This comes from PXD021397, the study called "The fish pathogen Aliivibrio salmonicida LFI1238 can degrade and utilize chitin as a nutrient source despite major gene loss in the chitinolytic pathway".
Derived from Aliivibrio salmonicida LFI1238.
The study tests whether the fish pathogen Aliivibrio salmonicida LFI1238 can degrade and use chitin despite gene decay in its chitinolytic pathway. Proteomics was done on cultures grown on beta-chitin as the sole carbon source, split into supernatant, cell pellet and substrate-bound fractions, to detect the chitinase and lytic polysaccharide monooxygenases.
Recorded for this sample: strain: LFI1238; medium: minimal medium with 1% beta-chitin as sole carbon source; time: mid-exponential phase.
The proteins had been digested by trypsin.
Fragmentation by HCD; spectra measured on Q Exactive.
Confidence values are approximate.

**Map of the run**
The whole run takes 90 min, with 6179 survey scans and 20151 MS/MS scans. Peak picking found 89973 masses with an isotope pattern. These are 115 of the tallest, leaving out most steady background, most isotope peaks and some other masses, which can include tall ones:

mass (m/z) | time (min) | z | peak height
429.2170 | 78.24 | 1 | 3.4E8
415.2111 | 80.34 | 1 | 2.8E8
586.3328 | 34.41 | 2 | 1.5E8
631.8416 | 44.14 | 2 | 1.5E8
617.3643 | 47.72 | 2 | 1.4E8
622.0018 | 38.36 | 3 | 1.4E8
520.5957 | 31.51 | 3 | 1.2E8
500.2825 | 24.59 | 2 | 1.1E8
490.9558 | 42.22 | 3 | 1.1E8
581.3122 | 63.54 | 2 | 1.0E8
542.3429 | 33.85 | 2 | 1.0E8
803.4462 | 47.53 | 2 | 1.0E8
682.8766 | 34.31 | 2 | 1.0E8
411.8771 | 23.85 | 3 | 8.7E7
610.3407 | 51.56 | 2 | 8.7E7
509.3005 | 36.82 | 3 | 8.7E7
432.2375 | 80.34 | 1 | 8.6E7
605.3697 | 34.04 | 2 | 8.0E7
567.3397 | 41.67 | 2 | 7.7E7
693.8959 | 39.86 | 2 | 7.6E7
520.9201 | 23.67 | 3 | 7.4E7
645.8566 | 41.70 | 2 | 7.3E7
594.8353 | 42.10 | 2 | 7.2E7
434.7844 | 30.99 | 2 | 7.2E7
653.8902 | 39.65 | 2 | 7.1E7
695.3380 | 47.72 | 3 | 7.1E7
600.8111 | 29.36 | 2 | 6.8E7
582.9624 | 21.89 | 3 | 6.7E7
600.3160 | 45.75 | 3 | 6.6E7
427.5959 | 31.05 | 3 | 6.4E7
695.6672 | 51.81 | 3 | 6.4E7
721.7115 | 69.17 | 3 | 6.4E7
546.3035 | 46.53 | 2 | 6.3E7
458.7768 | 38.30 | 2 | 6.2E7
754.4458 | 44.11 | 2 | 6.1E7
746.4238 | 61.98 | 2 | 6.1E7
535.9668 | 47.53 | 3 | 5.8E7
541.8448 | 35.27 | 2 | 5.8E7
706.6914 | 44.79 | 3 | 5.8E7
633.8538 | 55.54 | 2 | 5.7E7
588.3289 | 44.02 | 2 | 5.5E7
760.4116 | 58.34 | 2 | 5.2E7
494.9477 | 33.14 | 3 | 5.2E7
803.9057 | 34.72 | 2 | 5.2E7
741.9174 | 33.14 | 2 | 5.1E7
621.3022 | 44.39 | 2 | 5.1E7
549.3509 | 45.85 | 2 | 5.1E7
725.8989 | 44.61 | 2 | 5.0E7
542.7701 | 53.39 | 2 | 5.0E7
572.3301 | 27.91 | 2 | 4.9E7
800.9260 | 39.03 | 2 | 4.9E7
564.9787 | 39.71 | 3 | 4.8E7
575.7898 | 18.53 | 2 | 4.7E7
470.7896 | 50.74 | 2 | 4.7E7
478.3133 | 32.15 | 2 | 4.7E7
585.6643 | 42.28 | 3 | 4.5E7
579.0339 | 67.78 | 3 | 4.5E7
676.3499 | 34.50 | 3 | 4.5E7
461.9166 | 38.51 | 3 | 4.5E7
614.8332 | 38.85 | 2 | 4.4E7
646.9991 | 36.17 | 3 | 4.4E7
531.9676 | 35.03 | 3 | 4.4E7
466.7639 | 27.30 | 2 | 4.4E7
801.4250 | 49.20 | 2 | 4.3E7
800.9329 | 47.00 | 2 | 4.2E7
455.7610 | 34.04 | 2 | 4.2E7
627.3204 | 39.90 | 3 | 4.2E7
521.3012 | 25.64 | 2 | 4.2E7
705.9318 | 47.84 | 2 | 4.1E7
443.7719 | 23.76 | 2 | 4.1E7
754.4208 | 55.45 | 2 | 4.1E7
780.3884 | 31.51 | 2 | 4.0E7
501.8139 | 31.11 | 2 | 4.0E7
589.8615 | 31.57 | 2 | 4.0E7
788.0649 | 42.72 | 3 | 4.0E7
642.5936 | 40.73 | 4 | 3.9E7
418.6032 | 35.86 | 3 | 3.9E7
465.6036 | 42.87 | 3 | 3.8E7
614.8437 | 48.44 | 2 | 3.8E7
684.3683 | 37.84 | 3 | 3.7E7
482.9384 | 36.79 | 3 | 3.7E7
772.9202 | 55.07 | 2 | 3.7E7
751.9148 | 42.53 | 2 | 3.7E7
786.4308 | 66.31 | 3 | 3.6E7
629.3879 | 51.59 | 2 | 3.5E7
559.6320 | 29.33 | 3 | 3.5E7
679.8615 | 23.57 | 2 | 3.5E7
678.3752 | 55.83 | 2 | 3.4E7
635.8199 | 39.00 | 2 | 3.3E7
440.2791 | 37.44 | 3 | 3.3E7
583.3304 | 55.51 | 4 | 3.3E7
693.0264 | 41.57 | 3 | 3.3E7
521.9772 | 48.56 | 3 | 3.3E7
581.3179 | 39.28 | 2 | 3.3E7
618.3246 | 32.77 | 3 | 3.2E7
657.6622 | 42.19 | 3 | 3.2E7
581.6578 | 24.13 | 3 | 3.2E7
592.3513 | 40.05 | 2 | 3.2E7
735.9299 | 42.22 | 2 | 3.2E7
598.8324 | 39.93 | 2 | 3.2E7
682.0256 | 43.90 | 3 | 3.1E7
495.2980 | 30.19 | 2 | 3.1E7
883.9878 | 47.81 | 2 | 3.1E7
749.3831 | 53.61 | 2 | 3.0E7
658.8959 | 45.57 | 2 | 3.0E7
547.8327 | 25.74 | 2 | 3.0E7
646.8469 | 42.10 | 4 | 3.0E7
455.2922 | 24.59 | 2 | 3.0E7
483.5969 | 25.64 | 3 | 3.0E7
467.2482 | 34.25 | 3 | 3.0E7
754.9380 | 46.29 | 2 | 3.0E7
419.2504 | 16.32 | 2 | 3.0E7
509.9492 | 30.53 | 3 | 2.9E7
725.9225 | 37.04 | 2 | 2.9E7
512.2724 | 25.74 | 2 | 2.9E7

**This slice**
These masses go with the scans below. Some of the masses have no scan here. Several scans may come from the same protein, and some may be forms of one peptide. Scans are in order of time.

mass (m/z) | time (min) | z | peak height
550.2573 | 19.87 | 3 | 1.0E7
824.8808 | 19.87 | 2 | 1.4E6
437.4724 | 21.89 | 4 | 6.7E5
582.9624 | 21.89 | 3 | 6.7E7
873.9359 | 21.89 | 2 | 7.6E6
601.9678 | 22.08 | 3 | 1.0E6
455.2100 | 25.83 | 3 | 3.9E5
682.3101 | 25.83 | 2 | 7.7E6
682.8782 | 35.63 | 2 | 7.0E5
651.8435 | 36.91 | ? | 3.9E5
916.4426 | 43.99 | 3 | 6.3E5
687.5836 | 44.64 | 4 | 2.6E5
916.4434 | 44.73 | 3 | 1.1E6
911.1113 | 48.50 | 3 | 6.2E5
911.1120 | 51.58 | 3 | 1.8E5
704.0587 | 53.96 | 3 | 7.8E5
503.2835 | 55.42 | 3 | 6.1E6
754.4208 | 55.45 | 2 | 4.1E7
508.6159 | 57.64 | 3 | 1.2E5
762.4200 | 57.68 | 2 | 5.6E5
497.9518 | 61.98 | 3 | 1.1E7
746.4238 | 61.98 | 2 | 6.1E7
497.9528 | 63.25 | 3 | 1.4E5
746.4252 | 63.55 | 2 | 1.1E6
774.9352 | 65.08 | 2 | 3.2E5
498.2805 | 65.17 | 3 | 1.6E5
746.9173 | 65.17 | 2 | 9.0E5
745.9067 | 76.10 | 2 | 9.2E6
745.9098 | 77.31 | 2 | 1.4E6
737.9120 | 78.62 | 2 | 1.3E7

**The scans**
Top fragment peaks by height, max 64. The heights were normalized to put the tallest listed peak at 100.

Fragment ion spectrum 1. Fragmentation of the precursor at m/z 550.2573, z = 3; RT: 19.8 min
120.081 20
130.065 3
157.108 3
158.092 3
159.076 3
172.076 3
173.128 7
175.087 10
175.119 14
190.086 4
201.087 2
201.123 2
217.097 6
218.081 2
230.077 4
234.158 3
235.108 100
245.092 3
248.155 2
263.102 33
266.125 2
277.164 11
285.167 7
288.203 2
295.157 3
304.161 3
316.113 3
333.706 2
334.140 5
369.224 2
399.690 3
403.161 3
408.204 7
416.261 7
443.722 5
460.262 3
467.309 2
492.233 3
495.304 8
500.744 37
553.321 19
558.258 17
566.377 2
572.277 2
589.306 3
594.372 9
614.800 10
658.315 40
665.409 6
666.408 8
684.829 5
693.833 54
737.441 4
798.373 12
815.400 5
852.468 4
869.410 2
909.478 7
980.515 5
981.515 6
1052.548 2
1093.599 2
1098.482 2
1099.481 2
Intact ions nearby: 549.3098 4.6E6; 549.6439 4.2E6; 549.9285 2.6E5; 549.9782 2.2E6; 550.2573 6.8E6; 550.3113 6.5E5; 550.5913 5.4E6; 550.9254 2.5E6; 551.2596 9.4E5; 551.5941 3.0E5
Proposed sequence: DFASIDNAPEERER (confident, 99%)
Protein: Elongation factor Tu (tuf, B6ENS0)
Ions assigned: 120.08 = immonium F, 157.11 = y1-H2O, 158.09 = y1-NH3, 159.08 = int(AS), 173.13 = int(SI-CO), 175.12 = y1, 201.12 = int(SI), 230.08 = int(DN), 235.11 = a2, 245.09 = b2-H2O, 263.10 = b2, 295.16 = y4^2, 304.16 = y2, 334.14 = b3, 399.69 = y6-NH3^2, 403.16 = b4-H2O, 408.20 = y6^2, 443.72 = y7^2, 460.26 = y3, 492.23 = y8-NH3^2, 500.74 = y8^2, 558.26 = y9^2, 572.28 = y4-NH3, 589.31 = y4, 614.80 = y10^2, 658.32 = y11^2, 684.83 = y12-H2O^2, 693.83 = y12^2, 798.37 = y6-NH3, 815.40 = y6, 869.41 = y7-NH3, 1098.48 = y9-NH3, 1099.48 = y9-NH3+i
Probable second peptide in the scan: RQPLVAEDAIHQIR, charge 3, m/z 549.31; its peaks: 285.17 = b2, 288.20 = y2, 416.26 = y3, 495.30 = b4, 553.32 = y4, 594.37 = b5, 665.41 = b6, 666.41 = y5, 737.44 = y6, 852.47 = y7, 909.48 = b8, 980.52 = b9, 981.52 = y8, 1052.55 = y9, 1093.60 = b10

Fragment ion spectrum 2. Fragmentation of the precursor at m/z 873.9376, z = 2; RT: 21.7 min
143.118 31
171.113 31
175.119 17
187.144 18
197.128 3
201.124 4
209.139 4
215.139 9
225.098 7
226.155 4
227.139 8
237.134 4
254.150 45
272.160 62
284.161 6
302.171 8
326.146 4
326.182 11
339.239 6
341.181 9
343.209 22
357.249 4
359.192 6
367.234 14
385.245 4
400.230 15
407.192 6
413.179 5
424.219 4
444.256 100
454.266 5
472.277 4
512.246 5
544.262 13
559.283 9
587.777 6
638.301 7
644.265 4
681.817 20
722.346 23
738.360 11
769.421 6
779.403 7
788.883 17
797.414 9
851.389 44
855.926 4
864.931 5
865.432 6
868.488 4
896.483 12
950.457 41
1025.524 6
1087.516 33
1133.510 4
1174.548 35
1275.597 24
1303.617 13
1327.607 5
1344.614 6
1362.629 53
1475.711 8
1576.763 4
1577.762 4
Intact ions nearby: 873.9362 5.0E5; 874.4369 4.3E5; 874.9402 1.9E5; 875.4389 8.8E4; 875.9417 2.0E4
Proposed sequence: GITISTSHVEYDTPAR (confident, 99%)
Protein: Elongation factor Tu (tuf, B6ENS0)
Ions assigned: 143.12 = a2, 171.11 = b2, 175.12 = y1, 187.14 = int(IT-CO), 197.13 = int(IT-H2O), 201.12 = int(IS), 209.14 = int(HV-CO), 215.14 = int(IT), 225.10 = int(SH), 237.13 = int(HV), 254.15 = b3-H2O, 272.16 = b3, 284.16 = int(TIS-H2O), 302.17 = int(TIS), 326.15 = int(TSH), 326.18 = y3-NH3, 343.21 = y3, 357.25 = a4, 367.23 = b4-H2O, 385.25 = b4, 413.18 = int(STSH), 444.26 = y4, 454.27 = b5-H2O, 472.28 = b5, 544.26 = y9^2, 559.28 = y5, 587.78 = y10^2, 638.30 = y11^2, 681.82 = y12^2, 722.35 = y6, 738.36 = y13^2, 769.42 = a8, 779.40 = b8-H2O, 788.88 = y14^2, 797.41 = b8, 851.39 = y7, 864.93 = p-H2O^2, 865.43 = p-H2O^2+i, 868.49 = a9, 896.48 = b9, 950.46 = y8, 1025.52 = b10, 1087.52 = y9, 1174.55 = y10, 1275.60 = y11, 1303.62 = b12, 1344.61 = y12-H2O, 1362.63 = y12, 1475.71 = y13, 1576.76 = y14, 1577.76 = y14+i

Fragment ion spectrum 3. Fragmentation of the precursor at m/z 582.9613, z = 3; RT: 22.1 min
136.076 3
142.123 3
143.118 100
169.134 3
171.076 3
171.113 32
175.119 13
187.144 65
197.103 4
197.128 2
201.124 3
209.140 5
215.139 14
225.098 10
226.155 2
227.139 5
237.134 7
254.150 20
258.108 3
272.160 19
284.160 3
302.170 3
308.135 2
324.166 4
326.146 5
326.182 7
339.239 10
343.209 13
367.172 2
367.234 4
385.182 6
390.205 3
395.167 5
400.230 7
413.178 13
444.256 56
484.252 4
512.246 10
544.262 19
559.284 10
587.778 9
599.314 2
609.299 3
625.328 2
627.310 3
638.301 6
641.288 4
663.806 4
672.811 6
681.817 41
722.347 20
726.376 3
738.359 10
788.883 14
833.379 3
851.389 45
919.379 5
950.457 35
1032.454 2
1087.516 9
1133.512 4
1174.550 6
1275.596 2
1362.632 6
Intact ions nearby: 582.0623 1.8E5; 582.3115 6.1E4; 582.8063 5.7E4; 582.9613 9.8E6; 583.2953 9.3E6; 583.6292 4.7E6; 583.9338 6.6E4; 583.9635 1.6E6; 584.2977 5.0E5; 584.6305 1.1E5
Same neutral mass as scan 2, at another charge and at about the same time. The peaks in common include that scan's y10, y10^2, y11, y11^2, y12, y12^2, y13^2 and y14^2.
Proposed sequence: GITISTSHVEYDTPAR (confident, 99%)
Protein: Elongation factor Tu (tuf, B6ENS0)
Ions assigned: 136.08 = immonium Y, 143.12 = a2, 171.11 = b2, 175.12 = y1, 187.14 = int(IT-CO), 197.10 = int(SH-CO), 197.13 = int(IT-H2O), 201.12 = int(IS), 209.14 = int(HV-CO), 215.14 = int(IT), 225.10 = int(SH), 237.13 = int(HV), 254.15 = b3-H2O, 272.16 = b3, 284.16 = int(TIS-H2O), 302.17 = int(TIS), 308.14 = int(TSH-H2O), 324.17 = int(SHV), 326.15 = int(TSH), 326.18 = y3-NH3, 343.21 = y3, 367.23 = b4-H2O, 390.21 = b8-H2O^2, 413.18 = int(STSH), 444.26 = y4, 544.26 = y9^2, 559.28 = y5, 587.78 = y10^2, 638.30 = y11^2, 672.81 = y12-H2O^2, 681.82 = y12^2, 722.35 = y6, 738.36 = y13^2, 788.88 = y14^2, 833.38 = y7-H2O, 851.39 = y7, 950.46 = y8, 1087.52 = y9, 1174.55 = y10, 1275.60 = y11, 1362.63 = y12

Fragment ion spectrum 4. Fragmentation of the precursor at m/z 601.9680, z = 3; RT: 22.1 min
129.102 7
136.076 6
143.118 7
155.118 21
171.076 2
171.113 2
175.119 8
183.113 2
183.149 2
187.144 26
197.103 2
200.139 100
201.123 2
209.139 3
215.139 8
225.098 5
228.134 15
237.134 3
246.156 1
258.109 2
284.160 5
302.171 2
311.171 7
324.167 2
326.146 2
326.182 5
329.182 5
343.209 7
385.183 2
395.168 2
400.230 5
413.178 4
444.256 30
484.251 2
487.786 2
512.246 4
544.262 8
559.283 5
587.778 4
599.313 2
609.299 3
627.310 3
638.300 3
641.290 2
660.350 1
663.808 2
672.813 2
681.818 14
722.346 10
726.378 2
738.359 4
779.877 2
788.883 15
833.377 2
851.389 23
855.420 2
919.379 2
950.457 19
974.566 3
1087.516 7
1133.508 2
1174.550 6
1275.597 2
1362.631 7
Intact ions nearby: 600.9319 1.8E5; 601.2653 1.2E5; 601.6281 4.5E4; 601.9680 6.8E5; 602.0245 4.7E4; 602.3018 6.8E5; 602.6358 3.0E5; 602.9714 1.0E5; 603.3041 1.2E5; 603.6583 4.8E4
Relative to scan 3, the neutral mass is about 57.02 Da heavier. Recurring here: scan 3's y10, y10^2, y11, y11^2, y12, y12^2, y13^2 and y14^2. Shifted by that mass: that scan's b2 to 228.13, b3 to 329.18.
Proposed sequence: (cam)-GITISTSHVEYDTPAR (leaning, 70%); other (doubtful, 30%)
Protein: Elongation factor Tu (tuf, B6ENS0), if the peptide is right
Ions assigned: 136.08 = immonium Y, 175.12 = y1, 183.11 = int(IS-H2O), 187.14 = int(IT-CO), 197.10 = int(SH-CO), 200.14 = a2, 201.12 = int(IS), 209.14 = int(HV-CO), 215.14 = int(IT), 225.10 = int(SH), 228.13 = b2, 237.13 = int(HV), 246.16 = y2, 284.16 = int(TIS-H2O), 302.17 = int(TIS), 311.17 = b3-H2O, 324.17 = int(SHV), 326.15 = int(TSH), 326.18 = y3-NH3, 329.18 = b3, 343.21 = y3, 413.18 = int(STSH), 444.26 = y4, 544.26 = y9^2, 559.28 = y5, 587.78 = y10^2, 638.30 = y11^2, 672.81 = y12-H2O^2, 681.82 = y12^2, 722.35 = y6, 738.36 = y13^2, 779.88 = b14^2, 788.88 = y14^2, 833.38 = y7-H2O, 851.39 = y7, 950.46 = y8, 1087.52 = y9, 1174.55 = y10, 1275.60 = y11, 1362.63 = y12

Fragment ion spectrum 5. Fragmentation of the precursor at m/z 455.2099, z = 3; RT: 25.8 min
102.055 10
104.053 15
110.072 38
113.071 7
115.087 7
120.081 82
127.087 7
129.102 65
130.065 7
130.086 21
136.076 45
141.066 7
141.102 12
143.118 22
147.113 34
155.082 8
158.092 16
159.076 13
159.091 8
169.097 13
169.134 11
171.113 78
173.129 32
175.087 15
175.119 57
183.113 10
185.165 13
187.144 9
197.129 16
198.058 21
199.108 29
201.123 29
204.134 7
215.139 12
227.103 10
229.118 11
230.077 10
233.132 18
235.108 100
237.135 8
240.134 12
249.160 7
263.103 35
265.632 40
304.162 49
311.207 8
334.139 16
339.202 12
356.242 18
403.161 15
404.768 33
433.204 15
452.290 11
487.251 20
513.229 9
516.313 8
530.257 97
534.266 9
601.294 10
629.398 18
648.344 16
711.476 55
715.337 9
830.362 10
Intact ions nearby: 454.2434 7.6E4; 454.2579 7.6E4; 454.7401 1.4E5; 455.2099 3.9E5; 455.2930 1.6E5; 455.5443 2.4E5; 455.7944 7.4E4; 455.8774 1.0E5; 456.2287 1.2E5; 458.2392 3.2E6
Against scan 1, the neutral mass is about 285.14 Da lighter. Shared peaks include that scan's b2, b3, y1 and y2. Shifted by that mass, divided by the ion's charge: that scan's y6 to 530.26 (y4 here), y6^2 to 265.63 (y4^2 here).
Proposed sequence: DFASIDNAPEER (confident, 99%)
Protein: Elongation factor Tu (tuf, B6ENS0)
Ions assigned: 102.06 = immonium E, 120.08 = immonium F, 158.09 = y1-NH3, 175.12 = y1, 235.11 = a2, 263.10 = b2, 265.63 = y4^2, 304.16 = y2, 334.14 = b3, 403.16 = b4-H2O, 433.20 = y3, 513.23 = y4-NH3, 530.26 = y4, 601.29 = y5, 715.34 = y6, 830.36 = y7

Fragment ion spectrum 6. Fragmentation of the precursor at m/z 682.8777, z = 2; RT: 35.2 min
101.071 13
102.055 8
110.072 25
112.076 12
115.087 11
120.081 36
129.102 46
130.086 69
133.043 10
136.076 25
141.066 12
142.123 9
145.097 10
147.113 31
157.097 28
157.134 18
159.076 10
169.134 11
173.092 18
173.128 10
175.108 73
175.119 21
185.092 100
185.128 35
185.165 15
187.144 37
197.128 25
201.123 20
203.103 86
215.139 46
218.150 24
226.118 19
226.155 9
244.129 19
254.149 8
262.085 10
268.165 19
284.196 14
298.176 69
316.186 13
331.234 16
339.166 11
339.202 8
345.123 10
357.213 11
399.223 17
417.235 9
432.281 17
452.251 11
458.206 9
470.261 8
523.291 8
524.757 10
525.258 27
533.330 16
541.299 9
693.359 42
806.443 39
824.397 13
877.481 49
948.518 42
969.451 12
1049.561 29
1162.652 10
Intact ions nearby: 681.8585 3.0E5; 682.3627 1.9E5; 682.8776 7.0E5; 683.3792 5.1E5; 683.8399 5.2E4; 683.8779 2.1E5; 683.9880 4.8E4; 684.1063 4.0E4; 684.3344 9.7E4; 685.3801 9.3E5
Proposed sequence: TTLTAAIC(cam)TTLAK (confident, 99%)
Protein: Elongation factor Tu (tuf, B6ENS0)
Ions assigned: 129.10 = y1-H2O, 130.09 = y1-NH3, 133.04 = immonium C(cam), 145.10 = int(TA-CO), 147.11 = y1, 157.13 = int(AI-CO), 173.09 = int(TA), 175.11 = a2, 185.09 = b2-H2O, 185.13 = int(AI), 187.14 = int(TL-CO), 197.13 = int(TL-H2O), 201.12 = y2-NH3, 203.10 = b2, 215.14 = int(TL), 218.15 = y2, 226.12 = int(TAA-H2O), 244.13 = int(TAA), 262.09 = int(C(cam)T), 298.18 = b3-H2O, 316.19 = b3, 331.23 = y3, 357.21 = int(LTAA), 399.22 = b4-H2O, 417.24 = b4, 432.28 = y4, 470.26 = b5-H2O, 533.33 = y5, 541.30 = b6-H2O, 693.36 = y6, 806.44 = y7, 877.48 = y8, 948.52 = y9, 1049.56 = y10, 1162.65 = y11

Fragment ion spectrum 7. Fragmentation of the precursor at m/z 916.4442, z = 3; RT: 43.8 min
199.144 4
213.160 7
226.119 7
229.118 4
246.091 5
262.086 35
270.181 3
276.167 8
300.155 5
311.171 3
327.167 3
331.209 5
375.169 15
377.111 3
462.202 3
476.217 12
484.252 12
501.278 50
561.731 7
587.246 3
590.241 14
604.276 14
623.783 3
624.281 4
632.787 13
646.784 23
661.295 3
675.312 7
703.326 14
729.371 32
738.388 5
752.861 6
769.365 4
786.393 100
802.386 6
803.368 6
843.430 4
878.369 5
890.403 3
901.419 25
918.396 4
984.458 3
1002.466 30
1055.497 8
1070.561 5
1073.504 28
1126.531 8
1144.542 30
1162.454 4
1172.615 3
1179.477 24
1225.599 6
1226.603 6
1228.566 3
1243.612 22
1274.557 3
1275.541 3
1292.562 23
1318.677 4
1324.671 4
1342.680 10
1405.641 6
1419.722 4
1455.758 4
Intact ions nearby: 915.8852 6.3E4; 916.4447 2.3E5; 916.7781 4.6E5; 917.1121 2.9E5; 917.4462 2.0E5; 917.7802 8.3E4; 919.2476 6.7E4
Proposed sequence: NM(ox)ITGAAQM(ox)DGGILVVAATDGPMPQTR (confident, 99%)
Protein: Elongation factor Tu (tuf, B6ENS0)
Ions assigned: 199.14 = int(VV), 213.16 = int(LV), 226.12 = int(PQ), 262.09 = b2, 270.18 = int(VVA), 276.17 = y2, 311.17 = b3-CH4SO, 327.17 = int(PQT), 375.17 = b3, 377.11 = int(M(ox)DGG), 476.22 = b4, 484.25 = y4-NH3, 501.28 = y4, 587.25 = b6-NH3, 604.28 = b6, 675.31 = b7, 729.37 = y6, 769.37 = y7-NH3, 786.39 = y7, 803.37 = b8, 901.42 = y8, 984.46 = y9-H2O, 1002.47 = y9, 1055.50 = y10-H2O, 1073.50 = y10, 1126.53 = y11-H2O, 1144.54 = y11, 1162.45 = b12-NH3, 1179.48 = b12, 1225.60 = y12-H2O, 1226.60 = y12-H2O+i, 1228.57 = b13-CH4SO, 1243.61 = y12, 1274.56 = b13-H2O, 1275.54 = b13-NH3, 1292.56 = b13, 1324.67 = y13-H2O, 1342.68 = y13, 1405.64 = b14, 1455.76 = y14

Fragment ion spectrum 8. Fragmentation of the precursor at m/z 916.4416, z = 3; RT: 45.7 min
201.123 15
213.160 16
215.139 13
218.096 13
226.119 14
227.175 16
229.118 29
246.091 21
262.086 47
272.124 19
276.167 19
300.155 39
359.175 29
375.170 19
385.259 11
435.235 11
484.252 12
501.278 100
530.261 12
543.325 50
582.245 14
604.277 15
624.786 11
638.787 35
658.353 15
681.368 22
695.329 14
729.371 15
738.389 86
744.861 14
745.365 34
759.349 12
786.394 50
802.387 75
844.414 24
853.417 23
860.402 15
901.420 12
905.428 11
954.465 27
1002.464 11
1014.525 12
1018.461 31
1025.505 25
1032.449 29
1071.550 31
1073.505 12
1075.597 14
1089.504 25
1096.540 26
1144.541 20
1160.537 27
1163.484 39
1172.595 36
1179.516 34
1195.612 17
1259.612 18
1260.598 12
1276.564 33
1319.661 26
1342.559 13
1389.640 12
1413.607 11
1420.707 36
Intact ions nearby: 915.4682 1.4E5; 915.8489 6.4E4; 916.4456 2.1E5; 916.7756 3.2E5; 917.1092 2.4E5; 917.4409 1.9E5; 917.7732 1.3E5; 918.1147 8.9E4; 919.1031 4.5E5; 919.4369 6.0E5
The same precursor as scan 7, but 2 min later. A modification may sit on another residue here, which would move the fragments between the two sites. Recurring here: scan 7's b2, b3, b6, y2 and y4.
Proposed sequence: NM(ox)ITGAAQMDGGILVVAATDGPM(ox)PQTR (fairly confident, 95%)
Protein: Elongation factor Tu (tuf, B6ENS0)
Ions assigned: 262.09 = b2, 276.17 = y2, 375.17 = b3, 484.25 = y4-NH3, 501.28 = y4, 604.28 = b6, 681.37 = y6-CH4SO, 738.39 = y7-CH4SO, 745.37 = y6, 802.39 = y7, 853.42 = y8-CH4SO, 954.47 = y9-CH4SO, 1018.46 = y9, 1025.51 = y10-CH4SO, 1089.50 = y10, 1096.54 = y11-CH4SO, 1160.54 = y11, 1163.48 = b12, 1195.61 = y12-CH4SO, 1259.61 = y12, 1276.56 = b13, 1389.64 = b14

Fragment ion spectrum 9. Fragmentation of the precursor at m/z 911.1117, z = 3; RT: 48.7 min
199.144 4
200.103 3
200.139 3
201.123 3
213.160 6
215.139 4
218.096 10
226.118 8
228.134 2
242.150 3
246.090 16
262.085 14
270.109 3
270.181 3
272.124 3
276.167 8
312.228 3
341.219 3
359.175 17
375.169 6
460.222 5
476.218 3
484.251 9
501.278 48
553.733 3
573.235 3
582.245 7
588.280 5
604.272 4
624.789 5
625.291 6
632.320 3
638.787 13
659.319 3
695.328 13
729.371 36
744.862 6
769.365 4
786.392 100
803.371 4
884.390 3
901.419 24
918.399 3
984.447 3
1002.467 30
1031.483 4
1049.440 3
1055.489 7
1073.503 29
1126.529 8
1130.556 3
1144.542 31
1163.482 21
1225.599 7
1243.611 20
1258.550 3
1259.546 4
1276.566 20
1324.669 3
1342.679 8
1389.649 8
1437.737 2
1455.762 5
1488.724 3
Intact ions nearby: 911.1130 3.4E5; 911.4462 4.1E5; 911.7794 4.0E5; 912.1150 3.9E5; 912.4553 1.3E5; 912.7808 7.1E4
Compared with scan 8, the neutral mass is about 15.99 Da lighter. Recurring here: scan 8's b12, b13, b14, y2 and y4. Moved by the same mass: that scan's b2 to 246.09, b3 to 359.18, b6 to 588.28, y6 to 729.37, y7 to 786.39.
Proposed sequence: NMITGAAQM(ox)DGGILVVAATDGPMPQTR (leaning, 75%); NM(ox)ITGAAQMDGGILVVAATDGPMPQTR (doubtful, 25%)
The peaks do not settle the modification site.
Protein: Elongation factor Tu (tuf, B6ENS0)
Ions assigned under the best match: 199.14 = int(VV), 200.10 = int(AQ), 213.16 = int(LV), 215.14 = int(IT), 218.10 = a2, 226.12 = int(PQ), 228.13 = int(GGI), 242.15 = int(VAA), 246.09 = b2, 270.11 = int(DGP), 270.18 = int(VVA), 276.17 = y2, 312.23 = int(LVV), 341.22 = int(GGIL), 359.18 = b3, 460.22 = b4, 484.25 = y4-NH3, 501.28 = y4, 588.28 = b6, 632.32 = y5, 659.32 = b7, 729.37 = y6, 769.37 = b8-H2O, 786.39 = y7, 884.39 = y8-NH3, 901.42 = y8, 1002.47 = y9, 1049.44 = b10, 1055.49 = y10-H2O, 1073.50 = y10, 1126.53 = y11-H2O, 1144.54 = y11, 1163.48 = b12, 1225.60 = y12-H2O, 1243.61 = y12, 1258.55 = b13-H2O, 1259.55 = b13-NH3, 1276.57 = b13, 1324.67 = y13-H2O, 1342.68 = y13, 1389.65 = b14, 1455.76 = y14, 1488.72 = b15

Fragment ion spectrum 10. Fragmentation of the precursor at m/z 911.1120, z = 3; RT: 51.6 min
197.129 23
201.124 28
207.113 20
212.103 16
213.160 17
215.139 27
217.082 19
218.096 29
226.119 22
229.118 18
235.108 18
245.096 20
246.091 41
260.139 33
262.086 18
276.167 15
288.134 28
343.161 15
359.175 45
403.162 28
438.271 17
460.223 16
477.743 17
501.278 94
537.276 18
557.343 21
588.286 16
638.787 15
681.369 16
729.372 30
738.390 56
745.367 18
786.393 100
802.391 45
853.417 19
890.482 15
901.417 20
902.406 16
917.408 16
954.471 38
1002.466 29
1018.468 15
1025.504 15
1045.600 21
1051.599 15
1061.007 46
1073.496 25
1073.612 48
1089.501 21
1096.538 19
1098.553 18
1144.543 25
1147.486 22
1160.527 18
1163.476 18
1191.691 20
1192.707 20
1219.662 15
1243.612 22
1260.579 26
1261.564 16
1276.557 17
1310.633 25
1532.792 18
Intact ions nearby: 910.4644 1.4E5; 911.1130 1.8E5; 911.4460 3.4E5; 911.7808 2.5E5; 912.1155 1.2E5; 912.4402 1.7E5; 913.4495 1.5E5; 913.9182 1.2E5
Against scan 8, this peptide measures about 15.99 Da lighter. Shared peaks include that scan's b12, b13, y2 and y4. Moved by the same mass: scan 8's b2 to 246.09, b3 to 359.18, b6 to 588.29, y6 to 729.37, y7 to 786.39.
Proposed sequence: NMITGAAQM(ox)DGGILVVAATDGPMPQTR (confident, 98%)
Protein: Elongation factor Tu (tuf, B6ENS0)
Ions assigned: 218.10 = a2, 246.09 = b2, 276.17 = y2, 343.16 = int(DGGI), 359.18 = b3, 460.22 = b4, 501.28 = y4, 588.29 = b6, 729.37 = y6, 786.39 = y7, 901.42 = y8, 1002.47 = y9, 1073.50 = y10, 1144.54 = y11, 1163.48 = b12, 1243.61 = y12, 1276.56 = b13

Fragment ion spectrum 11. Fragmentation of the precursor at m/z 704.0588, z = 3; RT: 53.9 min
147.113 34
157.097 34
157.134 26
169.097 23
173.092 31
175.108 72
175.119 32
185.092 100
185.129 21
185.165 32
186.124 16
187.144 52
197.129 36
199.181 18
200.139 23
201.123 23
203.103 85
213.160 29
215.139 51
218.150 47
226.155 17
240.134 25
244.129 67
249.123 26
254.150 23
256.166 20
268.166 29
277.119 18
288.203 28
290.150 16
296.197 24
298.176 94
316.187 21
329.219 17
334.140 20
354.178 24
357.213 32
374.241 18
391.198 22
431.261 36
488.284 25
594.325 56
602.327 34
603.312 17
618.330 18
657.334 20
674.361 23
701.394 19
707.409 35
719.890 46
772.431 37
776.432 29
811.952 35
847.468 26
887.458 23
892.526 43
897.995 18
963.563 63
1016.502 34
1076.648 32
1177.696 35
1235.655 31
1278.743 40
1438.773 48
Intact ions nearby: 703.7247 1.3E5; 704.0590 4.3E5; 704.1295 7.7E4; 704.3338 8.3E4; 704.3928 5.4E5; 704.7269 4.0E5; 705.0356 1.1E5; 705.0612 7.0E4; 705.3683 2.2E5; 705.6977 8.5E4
Relative to scan 6, the neutral mass is about 745.41 Da heavier. The peaks in common include that scan's b2, b3, y1 and y2. Moved by the same mass: scan 6's y3 to 1076.65 (y10 here), y4 to 1177.70 (y11 here), y5 to 1278.74 (y12 here), y6 to 1438.77 (y13 here).
Proposed sequence: TTLTAAIC(cam)TTLAK(cam)IYGGVAK (fairly confident, 90%)
Protein: Elongation factor Tu (tuf, B6ENS0)
Ions assigned: 147.11 = y1, 157.10 = int(GV), 157.13 = int(AI-CO), 173.09 = int(TA), 175.11 = a2, 185.09 = b2-H2O, 185.13 = int(AI), 187.14 = int(TL-CO), 197.13 = int(TL-H2O), 200.14 = y2-H2O, 201.12 = y2-NH3, 203.10 = b2, 215.14 = int(TL), 218.15 = y2, 244.13 = int(TAA), 256.17 = int(AAI), 298.18 = b3-H2O, 316.19 = b3, 357.21 = y4-NH3, 374.24 = y4, 391.20 = int(IYGG), 431.26 = y5, 594.33 = y6, 707.41 = y7, 719.89 = y13^2, 776.43 = y14^2, 811.95 = y15^2, 847.47 = y16^2, 892.53 = y8, 898.00 = y17^2, 963.56 = y9, 1016.50 = b10-H2O, 1076.65 = y10, 1177.70 = y11, 1278.74 = y12, 1438.77 = y13

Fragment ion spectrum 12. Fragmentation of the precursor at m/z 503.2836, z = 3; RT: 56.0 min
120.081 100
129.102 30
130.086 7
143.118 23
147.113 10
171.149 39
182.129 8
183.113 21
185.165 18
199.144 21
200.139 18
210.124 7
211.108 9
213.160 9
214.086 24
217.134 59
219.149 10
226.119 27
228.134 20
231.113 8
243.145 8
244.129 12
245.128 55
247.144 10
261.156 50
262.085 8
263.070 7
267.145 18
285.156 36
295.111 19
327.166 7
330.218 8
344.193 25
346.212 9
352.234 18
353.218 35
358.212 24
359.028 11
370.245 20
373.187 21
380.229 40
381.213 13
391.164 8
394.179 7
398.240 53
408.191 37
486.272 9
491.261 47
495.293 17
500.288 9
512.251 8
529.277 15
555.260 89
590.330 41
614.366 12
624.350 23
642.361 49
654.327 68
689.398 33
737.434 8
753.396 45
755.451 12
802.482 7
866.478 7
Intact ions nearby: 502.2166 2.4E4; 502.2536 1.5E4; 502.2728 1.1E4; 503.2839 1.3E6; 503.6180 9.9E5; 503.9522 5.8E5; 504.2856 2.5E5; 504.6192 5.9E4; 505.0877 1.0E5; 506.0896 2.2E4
Proposed sequence: QVGIPFIVVFM(ox)NK (confident, 99%)
Protein: Elongation factor Tu (tuf, B6ENS0)
Ions assigned: 120.08 = immonium F, 129.10 = y1-H2O, 130.09 = y1-NH3, 147.11 = y1, 171.15 = int(VV-CO), 185.17 = int(IV-CO), 199.14 = int(VV), 200.14 = a2, 210.12 = b2-H2O, 211.11 = b2-NH3, 213.16 = int(IV), 217.13 = int(PF-CO), 219.15 = int(VF-CO), 228.13 = b2, 243.15 = y2-H2O, 244.13 = y2-NH3, 245.13 = int(PF), 247.14 = int(VF), 261.16 = y2, 262.09 = int(M(ox)N), 267.15 = b3-H2O, 285.16 = b3, 295.11 = int(FM(ox)), 344.19 = y3-CH4SO, 346.21 = int(VVF), 358.21 = int(IPF), 370.25 = a4, 380.23 = b4-H2O, 381.21 = b4-NH3, 391.16 = y3-NH3, 394.18 = int(VFM(ox)), 398.24 = b4, 408.19 = y3, 491.26 = y4-CH4SO, 495.29 = b5, 555.26 = y4, 590.33 = y5-CH4SO, 614.37 = a6, 624.35 = b6-H2O, 642.36 = b6, 654.33 = y5, 689.40 = y6-CH4SO, 737.43 = b7-H2O, 753.40 = y6, 755.45 = b7, 802.48 = y7-CH4SO, 866.48 = y7

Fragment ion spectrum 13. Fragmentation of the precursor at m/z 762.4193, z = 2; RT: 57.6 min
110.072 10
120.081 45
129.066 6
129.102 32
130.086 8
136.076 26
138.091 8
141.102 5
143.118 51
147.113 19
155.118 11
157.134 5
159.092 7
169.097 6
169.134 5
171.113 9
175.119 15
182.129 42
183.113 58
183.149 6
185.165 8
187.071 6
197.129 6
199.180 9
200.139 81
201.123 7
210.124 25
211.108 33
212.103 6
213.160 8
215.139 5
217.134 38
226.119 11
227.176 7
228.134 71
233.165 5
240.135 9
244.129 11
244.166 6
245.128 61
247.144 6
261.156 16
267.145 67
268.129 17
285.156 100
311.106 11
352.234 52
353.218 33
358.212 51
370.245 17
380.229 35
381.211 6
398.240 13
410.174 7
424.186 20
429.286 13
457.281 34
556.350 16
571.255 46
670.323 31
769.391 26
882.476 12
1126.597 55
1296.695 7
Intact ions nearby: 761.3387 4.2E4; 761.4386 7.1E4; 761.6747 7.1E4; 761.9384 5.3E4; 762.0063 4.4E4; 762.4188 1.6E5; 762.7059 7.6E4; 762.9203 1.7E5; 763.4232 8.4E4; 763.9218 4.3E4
Compared with scan 12, the neutral mass is about 16.00 Da heavier. Shared peaks include that scan's b2, b3, b4, y1 and y2. Shifted by that mass: that scan's y3 to 424.19, y4 to 571.26, y5 to 670.32, y6 to 769.39, y7 to 882.48.
Proposed sequence: QVGIPFIVVFM(diox)NK (fairly confident, 90%)
Protein: Elongation factor Tu (tuf, B6ENS0)
Ions assigned: 120.08 = immonium F, 129.10 = y1-H2O, 130.09 = y1-NH3, 143.12 = int(GI-CO), 147.11 = y1, 171.11 = int(GI), 185.17 = int(IV-CO), 200.14 = a2, 210.12 = b2-H2O, 211.11 = b2-NH3, 213.16 = int(IV), 217.13 = int(PF-CO), 228.13 = b2, 244.13 = y2-NH3, 245.13 = int(PF), 247.14 = int(VF), 261.16 = y2, 267.15 = b3-H2O, 268.13 = b3-NH3, 285.16 = b3, 311.11 = int(FM(diox)), 358.21 = int(IPF), 370.25 = a4, 380.23 = b4-H2O, 381.21 = b4-NH3, 398.24 = b4, 410.17 = int(VFM(diox)), 424.19 = y3, 457.28 = int(PFIV), 556.35 = int(PFIVV), 571.26 = y4, 670.32 = y5, 769.39 = y6, 882.48 = y7, 1126.60 = y9, 1296.70 = y11

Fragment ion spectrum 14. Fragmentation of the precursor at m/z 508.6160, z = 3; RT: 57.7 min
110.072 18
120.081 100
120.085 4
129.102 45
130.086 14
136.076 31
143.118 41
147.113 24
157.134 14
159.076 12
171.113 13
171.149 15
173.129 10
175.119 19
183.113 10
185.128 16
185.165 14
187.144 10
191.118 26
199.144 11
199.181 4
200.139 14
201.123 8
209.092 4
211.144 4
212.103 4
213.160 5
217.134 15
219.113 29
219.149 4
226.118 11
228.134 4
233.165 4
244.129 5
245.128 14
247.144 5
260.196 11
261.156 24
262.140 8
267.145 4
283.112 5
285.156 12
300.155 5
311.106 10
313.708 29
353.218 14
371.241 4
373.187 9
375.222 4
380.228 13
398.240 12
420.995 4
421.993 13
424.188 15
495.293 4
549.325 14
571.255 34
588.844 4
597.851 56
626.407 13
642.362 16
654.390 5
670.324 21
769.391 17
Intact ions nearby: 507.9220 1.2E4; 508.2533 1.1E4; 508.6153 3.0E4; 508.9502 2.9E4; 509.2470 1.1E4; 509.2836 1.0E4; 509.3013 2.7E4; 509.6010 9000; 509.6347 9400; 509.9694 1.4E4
Same neutral mass as scan 13, at another charge and at about the same time. Recurring here: scan 13's b3, b4, y1, y2, y3, y4, y5 and y6.
Proposed sequence: QVGIPFIVVFM(diox)NK (fairly confident, 90%)
Protein: Elongation factor Tu (tuf, B6ENS0)
Ions assigned: 120.08 = immonium F, 129.10 = y1-H2O, 130.09 = y1-NH3, 147.11 = y1, 200.14 = a2, 228.13 = b2, 244.13 = y2-NH3, 261.16 = y2, 267.15 = b3-H2O, 285.16 = b3, 380.23 = b4-H2O, 398.24 = b4, 424.19 = y3, 495.29 = b5, 571.26 = y4, 642.36 = b6, 670.32 = y5, 769.39 = y6

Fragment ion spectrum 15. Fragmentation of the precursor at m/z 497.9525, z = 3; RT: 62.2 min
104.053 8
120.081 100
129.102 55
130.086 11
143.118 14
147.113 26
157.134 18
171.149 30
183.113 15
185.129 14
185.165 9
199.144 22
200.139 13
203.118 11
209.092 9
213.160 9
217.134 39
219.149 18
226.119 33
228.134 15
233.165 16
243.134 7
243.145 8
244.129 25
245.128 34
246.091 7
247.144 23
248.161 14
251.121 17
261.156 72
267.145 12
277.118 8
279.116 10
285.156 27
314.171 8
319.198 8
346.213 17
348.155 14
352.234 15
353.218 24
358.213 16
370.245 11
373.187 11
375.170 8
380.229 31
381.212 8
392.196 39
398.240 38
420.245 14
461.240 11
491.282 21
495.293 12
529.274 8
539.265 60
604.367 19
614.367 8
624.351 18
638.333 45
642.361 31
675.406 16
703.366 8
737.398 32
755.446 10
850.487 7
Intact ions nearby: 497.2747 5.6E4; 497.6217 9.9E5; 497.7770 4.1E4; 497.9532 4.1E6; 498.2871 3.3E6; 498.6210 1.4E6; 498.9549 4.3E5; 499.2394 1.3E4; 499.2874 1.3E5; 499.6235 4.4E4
Against scan 12, the neutral mass is about 15.99 Da lighter. Recurring here: that scan's b2, b3, b4, b5, b6, b7, y1 and y2. Moved by the same mass: scan 12's y3 to 392.20, y4 to 539.27, y5 to 638.33, y6 to 737.40, y7 to 850.49.
Proposed sequence: QVGIPFIVVFMNK (confident, 99%)
Protein: Elongation factor Tu (tuf, B6ENS0)
Ions assigned: 104.05 = immonium M, 120.08 = immonium F, 129.10 = y1-H2O, 130.09 = y1-NH3, 147.11 = y1, 171.15 = int(VV-CO), 185.17 = int(IV-CO), 199.14 = int(VV), 200.14 = a2, 213.16 = int(IV), 217.13 = int(PF-CO), 219.15 = int(VF-CO), 228.13 = b2, 243.15 = y2-H2O, 244.13 = y2-NH3, 245.13 = int(PF), 246.09 = int(MN), 247.14 = int(VF), 251.12 = int(FM-CO), 261.16 = y2, 267.15 = b3-H2O, 279.12 = int(FM), 285.16 = b3, 346.21 = int(VVF), 358.21 = int(IPF), 370.25 = a4, 375.17 = y3-NH3, 380.23 = b4-H2O, 381.21 = b4-NH3, 392.20 = y3, 398.24 = b4, 495.29 = b5, 539.27 = y4, 614.37 = a6, 624.35 = b6-H2O, 638.33 = y5, 642.36 = b6, 737.40 = y6, 755.45 = b7, 850.49 = y7

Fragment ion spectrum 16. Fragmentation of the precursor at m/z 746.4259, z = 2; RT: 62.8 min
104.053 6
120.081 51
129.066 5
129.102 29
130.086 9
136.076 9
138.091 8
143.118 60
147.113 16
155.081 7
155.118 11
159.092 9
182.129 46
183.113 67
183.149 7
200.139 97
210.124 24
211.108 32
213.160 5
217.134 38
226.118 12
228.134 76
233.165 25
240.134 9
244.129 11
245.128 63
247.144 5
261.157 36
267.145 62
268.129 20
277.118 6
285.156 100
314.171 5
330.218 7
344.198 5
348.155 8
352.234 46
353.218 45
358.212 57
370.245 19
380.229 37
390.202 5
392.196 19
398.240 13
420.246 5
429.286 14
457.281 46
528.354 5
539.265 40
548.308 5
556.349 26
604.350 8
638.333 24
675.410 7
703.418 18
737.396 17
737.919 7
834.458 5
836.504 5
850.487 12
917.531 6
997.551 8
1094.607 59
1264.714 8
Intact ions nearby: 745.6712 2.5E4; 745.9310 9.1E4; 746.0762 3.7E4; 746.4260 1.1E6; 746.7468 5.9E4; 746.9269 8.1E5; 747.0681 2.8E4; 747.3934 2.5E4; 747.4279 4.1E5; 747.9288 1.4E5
Same neutral mass as scan 15, at another charge. Recurring here: scan 15's b4, y1, y2, y3, y4, y5, y6 and y7.
Proposed sequence: QVGIPFIVVFMNK (confident, 99%)
Protein: Elongation factor Tu (tuf, B6ENS0)
Ions assigned: 104.05 = immonium M, 120.08 = immonium F, 129.10 = y1-H2O, 130.09 = y1-NH3, 147.11 = y1, 200.14 = a2, 210.12 = b2-H2O, 211.11 = b2-NH3, 213.16 = int(IV), 217.13 = int(PF-CO), 228.13 = b2, 244.13 = y2-NH3, 245.13 = int(PF), 247.14 = int(VF), 261.16 = y2, 267.15 = b3-H2O, 268.13 = b3-NH3, 285.16 = b3, 358.21 = int(IPF), 370.25 = a4, 380.23 = b4-H2O, 392.20 = y3, 398.24 = b4, 457.28 = int(PFIV), 539.27 = y4, 556.35 = int(PFIVV), 604.35 = y10^2, 638.33 = y5, 703.42 = int(PFIVVF), 737.40 = y6, 836.50 = b8-H2O, 850.49 = y7, 997.55 = y8, 1094.61 = y9, 1264.71 = y11

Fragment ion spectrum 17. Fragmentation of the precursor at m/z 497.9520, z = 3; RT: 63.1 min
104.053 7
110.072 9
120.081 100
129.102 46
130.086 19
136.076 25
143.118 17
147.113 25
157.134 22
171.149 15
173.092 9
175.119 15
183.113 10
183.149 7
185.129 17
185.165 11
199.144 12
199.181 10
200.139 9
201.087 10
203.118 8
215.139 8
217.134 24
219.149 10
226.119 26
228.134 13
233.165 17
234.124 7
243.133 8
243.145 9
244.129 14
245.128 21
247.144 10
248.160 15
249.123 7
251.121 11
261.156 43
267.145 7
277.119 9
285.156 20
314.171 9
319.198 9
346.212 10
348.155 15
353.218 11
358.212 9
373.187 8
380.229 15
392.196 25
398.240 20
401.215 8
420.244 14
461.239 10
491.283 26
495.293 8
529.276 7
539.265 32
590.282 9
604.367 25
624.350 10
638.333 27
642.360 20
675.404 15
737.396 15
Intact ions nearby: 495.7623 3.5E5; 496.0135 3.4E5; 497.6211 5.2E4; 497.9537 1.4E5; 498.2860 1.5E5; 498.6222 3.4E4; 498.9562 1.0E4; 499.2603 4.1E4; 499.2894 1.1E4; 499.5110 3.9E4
Same precursor as scan 15. The peaks in common include scan 15's b5, b6, y1, y2, y3, y4, y5 and y6.
Proposed sequence: QVGIPFIVVFMNK (confident, 99%)
Protein: Elongation factor Tu (tuf, B6ENS0)
Ions assigned: 104.05 = immonium M, 120.08 = immonium F, 129.10 = y1-H2O, 130.09 = y1-NH3, 147.11 = y1, 171.15 = int(VV-CO), 199.14 = int(VV), 200.14 = a2, 217.13 = int(PF-CO), 219.15 = int(VF-CO), 228.13 = b2, 243.15 = y2-H2O, 244.13 = y2-NH3, 245.13 = int(PF), 247.14 = int(VF), 261.16 = y2, 267.15 = b3-H2O, 285.16 = b3, 346.21 = int(VVF), 358.21 = int(IPF), 380.23 = b4-H2O, 392.20 = y3, 398.24 = b4, 495.29 = b5, 539.27 = y4, 624.35 = b6-H2O, 638.33 = y5, 642.36 = b6, 737.40 = y6

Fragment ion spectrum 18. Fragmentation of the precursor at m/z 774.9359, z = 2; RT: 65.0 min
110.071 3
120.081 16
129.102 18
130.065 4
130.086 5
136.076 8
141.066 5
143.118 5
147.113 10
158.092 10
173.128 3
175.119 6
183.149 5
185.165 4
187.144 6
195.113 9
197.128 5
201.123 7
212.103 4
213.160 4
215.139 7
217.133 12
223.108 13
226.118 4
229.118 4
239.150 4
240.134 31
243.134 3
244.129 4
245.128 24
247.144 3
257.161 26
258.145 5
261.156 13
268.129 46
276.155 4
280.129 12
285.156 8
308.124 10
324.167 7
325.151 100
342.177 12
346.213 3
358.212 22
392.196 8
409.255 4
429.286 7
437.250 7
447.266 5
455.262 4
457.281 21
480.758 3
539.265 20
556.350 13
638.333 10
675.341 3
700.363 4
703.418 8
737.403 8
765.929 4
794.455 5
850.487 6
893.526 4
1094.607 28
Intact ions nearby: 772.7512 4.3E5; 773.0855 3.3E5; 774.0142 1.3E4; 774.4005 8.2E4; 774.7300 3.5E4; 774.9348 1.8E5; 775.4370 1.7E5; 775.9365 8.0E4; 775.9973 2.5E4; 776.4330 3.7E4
Proposed sequence: (cam)-QVGIPFIVVFMNK (doubtful, 35%); other (leaning, 65%)
Protein: Elongation factor Tu (tuf, B6ENS0), if the peptide is right
Ions assigned: 120.08 = immonium F, 129.10 = y1-H2O, 130.09 = y1-NH3, 147.11 = y1, 158.09 = a1, 185.17 = int(IV-CO), 213.16 = int(IV), 217.13 = int(PF-CO), 244.13 = y2-NH3, 245.13 = int(PF), 247.14 = int(VF), 257.16 = a2, 261.16 = y2, 268.13 = b2-NH3, 285.16 = b2, 324.17 = b3-H2O, 325.15 = b3-NH3, 342.18 = b3, 346.21 = int(VVF), 358.21 = int(IPF), 392.20 = y3, 437.25 = b4-H2O, 455.26 = b4, 457.28 = int(PFIV), 539.27 = y4, 556.35 = int(PFIVV), 638.33 = y5, 703.42 = int(PFIVVF), 737.40 = y6, 765.93 = p-H2O^2, 794.46 = b7-H2O, 850.49 = y7, 893.53 = b8-H2O, 1094.61 = y9

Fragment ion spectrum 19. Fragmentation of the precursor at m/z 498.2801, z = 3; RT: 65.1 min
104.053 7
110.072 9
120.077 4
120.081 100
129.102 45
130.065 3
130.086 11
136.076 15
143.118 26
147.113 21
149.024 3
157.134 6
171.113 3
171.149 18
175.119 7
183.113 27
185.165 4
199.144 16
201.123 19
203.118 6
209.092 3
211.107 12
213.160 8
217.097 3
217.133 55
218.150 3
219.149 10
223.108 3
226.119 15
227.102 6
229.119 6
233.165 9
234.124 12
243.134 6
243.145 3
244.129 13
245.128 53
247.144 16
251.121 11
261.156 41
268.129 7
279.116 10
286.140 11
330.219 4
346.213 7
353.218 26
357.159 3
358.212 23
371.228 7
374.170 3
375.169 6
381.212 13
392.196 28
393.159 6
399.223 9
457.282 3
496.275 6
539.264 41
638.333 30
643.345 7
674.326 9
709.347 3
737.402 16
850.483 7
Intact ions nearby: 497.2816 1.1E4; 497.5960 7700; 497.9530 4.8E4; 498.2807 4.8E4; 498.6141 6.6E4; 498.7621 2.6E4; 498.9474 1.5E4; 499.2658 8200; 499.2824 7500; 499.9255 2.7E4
Against scan 16, this peptide measures about 0.98 Da heavier. Shared peaks include that scan's y1, y2, y3, y4, y5, y6 and y7. Shifted by that mass: that scan's b2 to 229.12, b3 to 286.14, b4 to 399.22.
Proposed sequence: Q(deam)VGIPFIVVFMNK (confident, 99%)
Protein: Elongation factor Tu (tuf, B6ENS0)
Ions assigned: 104.05 = immonium M, 120.08 = immonium F, 129.10 = y1-H2O, 130.09 = y1-NH3, 143.12 = int(GI-CO), 147.11 = y1, 171.11 = int(GI), 171.15 = int(VV-CO), 185.17 = int(IV-CO), 199.14 = int(VV), 201.12 = a2, 211.11 = b2-H2O, 213.16 = int(IV), 217.13 = int(PF-CO), 219.15 = int(VF-CO), 229.12 = b2, 243.15 = y2-H2O, 244.13 = y2-NH3, 245.13 = int(PF), 247.14 = int(VF), 251.12 = int(FM-CO), 261.16 = y2, 268.13 = b3-H2O, 279.12 = int(FM), 286.14 = b3, 346.21 = int(VVF), 358.21 = int(IPF), 371.23 = a4, 375.17 = y3-NH3, 381.21 = b4-H2O, 392.20 = y3, 393.16 = int(FMN), 399.22 = b4, 457.28 = int(PFIV), 496.28 = b5, 539.26 = y4, 638.33 = y5, 643.35 = b6, 737.40 = y6, 850.48 = y7

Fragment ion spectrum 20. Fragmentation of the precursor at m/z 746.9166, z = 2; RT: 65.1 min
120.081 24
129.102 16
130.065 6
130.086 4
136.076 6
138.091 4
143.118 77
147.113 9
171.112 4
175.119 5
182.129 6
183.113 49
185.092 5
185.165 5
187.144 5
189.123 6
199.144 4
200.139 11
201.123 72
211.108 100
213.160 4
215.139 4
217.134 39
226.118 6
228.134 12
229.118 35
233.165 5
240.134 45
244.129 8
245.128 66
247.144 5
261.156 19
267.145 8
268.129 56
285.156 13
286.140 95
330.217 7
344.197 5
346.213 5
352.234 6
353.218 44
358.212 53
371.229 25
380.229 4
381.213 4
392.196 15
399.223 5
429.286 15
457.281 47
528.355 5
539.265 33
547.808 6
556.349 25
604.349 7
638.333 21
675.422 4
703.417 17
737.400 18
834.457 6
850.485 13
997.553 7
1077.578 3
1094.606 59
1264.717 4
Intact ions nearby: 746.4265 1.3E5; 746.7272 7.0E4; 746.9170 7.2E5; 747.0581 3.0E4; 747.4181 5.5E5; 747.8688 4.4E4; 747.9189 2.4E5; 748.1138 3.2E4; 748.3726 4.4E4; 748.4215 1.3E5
Same neutral mass as scan 19, in a different charge state and at about the same time. Shared peaks include that scan's b4, y1, y2, y3, y4, y5, y6 and y7.
Proposed sequence: Q(deam)VGIPFIVVFMNK (confident, 99%)
Protein: Elongation factor Tu (tuf, B6ENS0)
Ions assigned: 120.08 = immonium F, 129.10 = y1-H2O, 130.09 = y1-NH3, 143.12 = int(GI-CO), 147.11 = y1, 171.11 = int(GI), 185.17 = int(IV-CO), 199.14 = int(VV), 201.12 = a2, 211.11 = b2-H2O, 213.16 = int(IV), 217.13 = int(PF-CO), 229.12 = b2, 244.13 = y2-NH3, 245.13 = int(PF), 247.14 = int(VF), 261.16 = y2, 268.13 = b3-H2O, 286.14 = b3, 346.21 = int(VVF), 358.21 = int(IPF), 371.23 = a4, 381.21 = b4-H2O, 392.20 = y3, 399.22 = b4, 457.28 = int(PFIV), 539.27 = y4, 547.81 = y9^2, 556.35 = int(PFIVV), 604.35 = y10^2, 638.33 = y5, 703.42 = int(PFIVVF), 737.40 = y6, 850.49 = y7, 997.55 = y8, 1077.58 = y9-NH3, 1094.61 = y9, 1264.72 = y11

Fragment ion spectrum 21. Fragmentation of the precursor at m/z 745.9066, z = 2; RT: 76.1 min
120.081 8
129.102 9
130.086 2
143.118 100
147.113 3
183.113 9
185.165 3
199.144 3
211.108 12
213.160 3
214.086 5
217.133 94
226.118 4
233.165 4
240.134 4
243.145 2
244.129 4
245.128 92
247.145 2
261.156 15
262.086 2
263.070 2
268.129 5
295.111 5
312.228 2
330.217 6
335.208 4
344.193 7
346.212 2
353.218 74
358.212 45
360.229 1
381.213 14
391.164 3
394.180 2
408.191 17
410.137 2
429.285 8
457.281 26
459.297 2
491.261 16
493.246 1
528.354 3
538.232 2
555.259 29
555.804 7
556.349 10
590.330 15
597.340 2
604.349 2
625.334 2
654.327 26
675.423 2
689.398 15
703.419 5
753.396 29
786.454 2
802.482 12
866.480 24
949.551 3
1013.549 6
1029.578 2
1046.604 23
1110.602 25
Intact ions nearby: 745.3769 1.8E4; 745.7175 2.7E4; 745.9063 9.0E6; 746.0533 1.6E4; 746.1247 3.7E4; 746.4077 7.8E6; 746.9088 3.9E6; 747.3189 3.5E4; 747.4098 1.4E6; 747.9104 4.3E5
Relative to scan 12, the neutral mass is about 17.03 Da lighter. Recurring here: scan 12's y1, y2, y3, y4, y5, y6 and y7. Moved by the same mass: that scan's b2 to 211.11, b3 to 268.13, b4 to 381.21, b6 to 625.33.
Proposed sequence: (pyro)-QVGIPFIVVFM(ox)NK (confident, 99%)
Protein: Elongation factor Tu (tuf, B6ENS0)
Ions assigned: 120.08 = immonium F, 129.10 = y1-H2O, 130.09 = y1-NH3, 147.11 = y1, 183.11 = a2, 211.11 = b2, 240.13 = a3, 243.15 = y2-H2O, 244.13 = y2-NH3, 261.16 = y2, 268.13 = b3, 312.23 = int(IVV), 344.19 = y3-CH4SO, 346.21 = int(VVF), 353.22 = a4, 358.21 = int(IPF), 360.23 = int(FIV), 381.21 = b4, 391.16 = y3-NH3, 394.18 = int(VFM(ox)), 408.19 = y3, 457.28 = int(PFIV), 459.30 = int(FIVV), 491.26 = y4-CH4SO, 493.25 = int(VVFM(ox)), 538.23 = y4-NH3, 555.26 = y4, 555.80 = y9^2, 556.35 = int(PFIVV), 590.33 = y5-CH4SO, 597.34 = a6, 625.33 = b6, 654.33 = y5, 689.40 = y6-CH4SO, 703.42 = int(PFIVVF), 753.40 = y6, 802.48 = y7-CH4SO, 866.48 = y7, 949.55 = y8-CH4SO, 1013.55 = y8, 1046.60 = y9-CH4SO, 1110.60 = y9

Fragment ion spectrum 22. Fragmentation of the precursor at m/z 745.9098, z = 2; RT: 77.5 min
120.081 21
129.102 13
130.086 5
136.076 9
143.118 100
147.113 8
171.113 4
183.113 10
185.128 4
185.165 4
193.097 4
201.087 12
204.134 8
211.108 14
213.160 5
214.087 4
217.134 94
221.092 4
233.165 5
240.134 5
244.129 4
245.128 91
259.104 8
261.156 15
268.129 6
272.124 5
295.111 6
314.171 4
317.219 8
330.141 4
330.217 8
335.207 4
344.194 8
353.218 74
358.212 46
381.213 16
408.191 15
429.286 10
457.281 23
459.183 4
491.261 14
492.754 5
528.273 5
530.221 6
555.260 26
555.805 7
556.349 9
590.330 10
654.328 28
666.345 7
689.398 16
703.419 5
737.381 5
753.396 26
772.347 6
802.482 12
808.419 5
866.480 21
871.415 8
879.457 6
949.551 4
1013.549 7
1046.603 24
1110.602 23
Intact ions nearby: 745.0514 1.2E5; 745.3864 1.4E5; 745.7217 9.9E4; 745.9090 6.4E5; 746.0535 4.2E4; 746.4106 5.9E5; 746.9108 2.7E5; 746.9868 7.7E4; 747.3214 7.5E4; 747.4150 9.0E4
Same precursor as scan 21. The peaks in common include that scan's y3, y4, y5, y6, y7, y8, y9 and y9^2.
Proposed sequence: (pyro)-QVGIPFIVVFM(ox)NK (confident, 99%)
Protein: Elongation factor Tu (tuf, B6ENS0)
Ions assigned: 120.08 = immonium F, 129.10 = y1-H2O, 130.09 = y1-NH3, 147.11 = y1, 183.11 = a2, 193.10 = b2-H2O, 211.11 = b2, 240.13 = a3, 244.13 = y2-NH3, 261.16 = y2, 268.13 = b3, 344.19 = y3-CH4SO, 353.22 = a4, 358.21 = int(IPF), 381.21 = b4, 408.19 = y3, 457.28 = int(PFIV), 491.26 = y4-CH4SO, 555.26 = y4, 555.81 = y9^2, 556.35 = int(PFIVV), 590.33 = y5-CH4SO, 654.33 = y5, 689.40 = y6-CH4SO, 703.42 = int(PFIVVF), 753.40 = y6, 802.48 = y7-CH4SO, 866.48 = y7, 949.55 = y8-CH4SO, 1013.55 = y8, 1046.60 = y9-CH4SO, 1110.60 = y9

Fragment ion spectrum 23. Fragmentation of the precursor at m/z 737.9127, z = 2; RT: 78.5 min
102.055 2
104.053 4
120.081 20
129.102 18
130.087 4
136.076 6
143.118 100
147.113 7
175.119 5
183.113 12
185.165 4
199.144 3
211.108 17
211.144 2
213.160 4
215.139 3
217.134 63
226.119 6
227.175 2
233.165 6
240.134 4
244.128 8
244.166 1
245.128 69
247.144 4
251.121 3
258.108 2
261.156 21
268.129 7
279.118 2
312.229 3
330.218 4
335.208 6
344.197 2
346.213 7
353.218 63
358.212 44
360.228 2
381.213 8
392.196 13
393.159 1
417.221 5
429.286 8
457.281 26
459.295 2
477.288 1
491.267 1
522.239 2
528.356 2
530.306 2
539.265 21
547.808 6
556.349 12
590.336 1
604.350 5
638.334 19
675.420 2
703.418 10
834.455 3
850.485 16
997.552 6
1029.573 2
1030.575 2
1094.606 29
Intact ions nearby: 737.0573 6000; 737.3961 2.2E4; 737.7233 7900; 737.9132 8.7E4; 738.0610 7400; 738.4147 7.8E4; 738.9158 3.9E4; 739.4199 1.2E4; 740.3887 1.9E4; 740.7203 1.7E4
Against scan 21, this peptide measures about 15.99 Da lighter. The peaks in common include scan 21's b2, b3, b4, y1 and y2. Shifted by that mass: that scan's y3 to 392.20, y4 to 539.27, y5 to 638.33, y7 to 850.49, y8 to 997.55.
Proposed sequence: (pyro)-QVGIPFIVVFMNK (confident, 99%)
Protein: Elongation factor Tu (tuf, B6ENS0)
Ions assigned: 104.05 = immonium M, 120.08 = immonium F, 129.10 = y1-H2O, 130.09 = y1-NH3, 147.11 = y1, 183.11 = a2, 211.11 = b2, 240.13 = a3, 244.13 = y2-NH3, 261.16 = y2, 268.13 = b3, 312.23 = int(IVV), 346.21 = int(VVF), 353.22 = a4, 358.21 = int(IPF), 360.23 = int(FIV), 381.21 = b4, 392.20 = y3, 393.16 = int(FMN), 457.28 = int(PFIV), 459.30 = int(FIVV), 522.24 = y4-NH3, 539.27 = y4, 547.81 = y9^2, 556.35 = int(PFIVV), 604.35 = y10^2, 638.33 = y5, 703.42 = int(PFIVVF), 850.49 = y7, 997.55 = y8, 1094.61 = y9

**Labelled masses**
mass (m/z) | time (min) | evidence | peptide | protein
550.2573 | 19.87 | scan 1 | DFASIDNAPEERER | tuf
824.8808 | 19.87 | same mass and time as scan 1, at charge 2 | DFASIDNAPEERER | tuf
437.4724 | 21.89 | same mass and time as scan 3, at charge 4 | GITISTSHVEYDTPAR | tuf
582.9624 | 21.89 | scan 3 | GITISTSHVEYDTPAR | tuf
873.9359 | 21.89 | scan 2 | GITISTSHVEYDTPAR | tuf
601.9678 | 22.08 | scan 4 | (cam)-GITISTSHVEYDTPAR (uncertain) | tuf, if the peptide is right
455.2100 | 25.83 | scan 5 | DFASIDNAPEER | tuf
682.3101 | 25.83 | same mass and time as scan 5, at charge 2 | DFASIDNAPEER | tuf
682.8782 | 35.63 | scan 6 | TTLTAAIC(cam)TTLAK | tuf
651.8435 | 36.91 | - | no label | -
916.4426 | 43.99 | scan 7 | NM(ox)ITGAAQM(ox)DGGILVVAATDGPMPQTR | tuf
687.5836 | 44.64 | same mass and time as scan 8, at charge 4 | NM(ox)ITGAAQMDGGILVVAATDGPM(ox)PQTR | tuf
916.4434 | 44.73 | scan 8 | NM(ox)ITGAAQMDGGILVVAATDGPM(ox)PQTR | tuf
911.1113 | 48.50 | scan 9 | NMITGAAQM(ox)DGGILVVAATDGPMPQTR (site uncertain) | tuf
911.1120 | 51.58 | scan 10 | NMITGAAQM(ox)DGGILVVAATDGPMPQTR | tuf
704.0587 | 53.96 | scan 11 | TTLTAAIC(cam)TTLAK(cam)IYGGVAK | tuf
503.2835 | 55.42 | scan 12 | QVGIPFIVVFM(ox)NK | tuf
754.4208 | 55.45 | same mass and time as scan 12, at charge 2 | QVGIPFIVVFM(ox)NK | tuf
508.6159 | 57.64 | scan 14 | QVGIPFIVVFM(diox)NK | tuf
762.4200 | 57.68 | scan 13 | QVGIPFIVVFM(diox)NK | tuf
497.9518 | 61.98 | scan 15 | QVGIPFIVVFMNK | tuf
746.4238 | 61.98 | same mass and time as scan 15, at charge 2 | QVGIPFIVVFMNK | tuf
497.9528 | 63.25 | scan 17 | QVGIPFIVVFMNK | tuf
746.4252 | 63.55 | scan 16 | QVGIPFIVVFMNK | tuf
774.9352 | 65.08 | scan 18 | (cam)-QVGIPFIVVFMNK (only a guess) | tuf, if the peptide is right
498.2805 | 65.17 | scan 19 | Q(deam)VGIPFIVVFMNK | tuf
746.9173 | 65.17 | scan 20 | Q(deam)VGIPFIVVFMNK | tuf
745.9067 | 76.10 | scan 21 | (pyro)-QVGIPFIVVFM(ox)NK | tuf
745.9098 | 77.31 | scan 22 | (pyro)-QVGIPFIVVFM(ox)NK | tuf
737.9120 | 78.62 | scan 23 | (pyro)-QVGIPFIVVFMNK | tuf

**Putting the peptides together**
- Scans 1, 2, 3, 5, 6, 7, 8, 9, 10, 11, 12, 13, 14, 15, 16, 17, 19, 20, 21, 22 and 23: 7 peptides of Elongation factor Tu (tuf, B6ENS0). These scans cover residues 26-75, 91-117 and 125-137 of its 394 residues. Scans 4 and 18 may belong here too.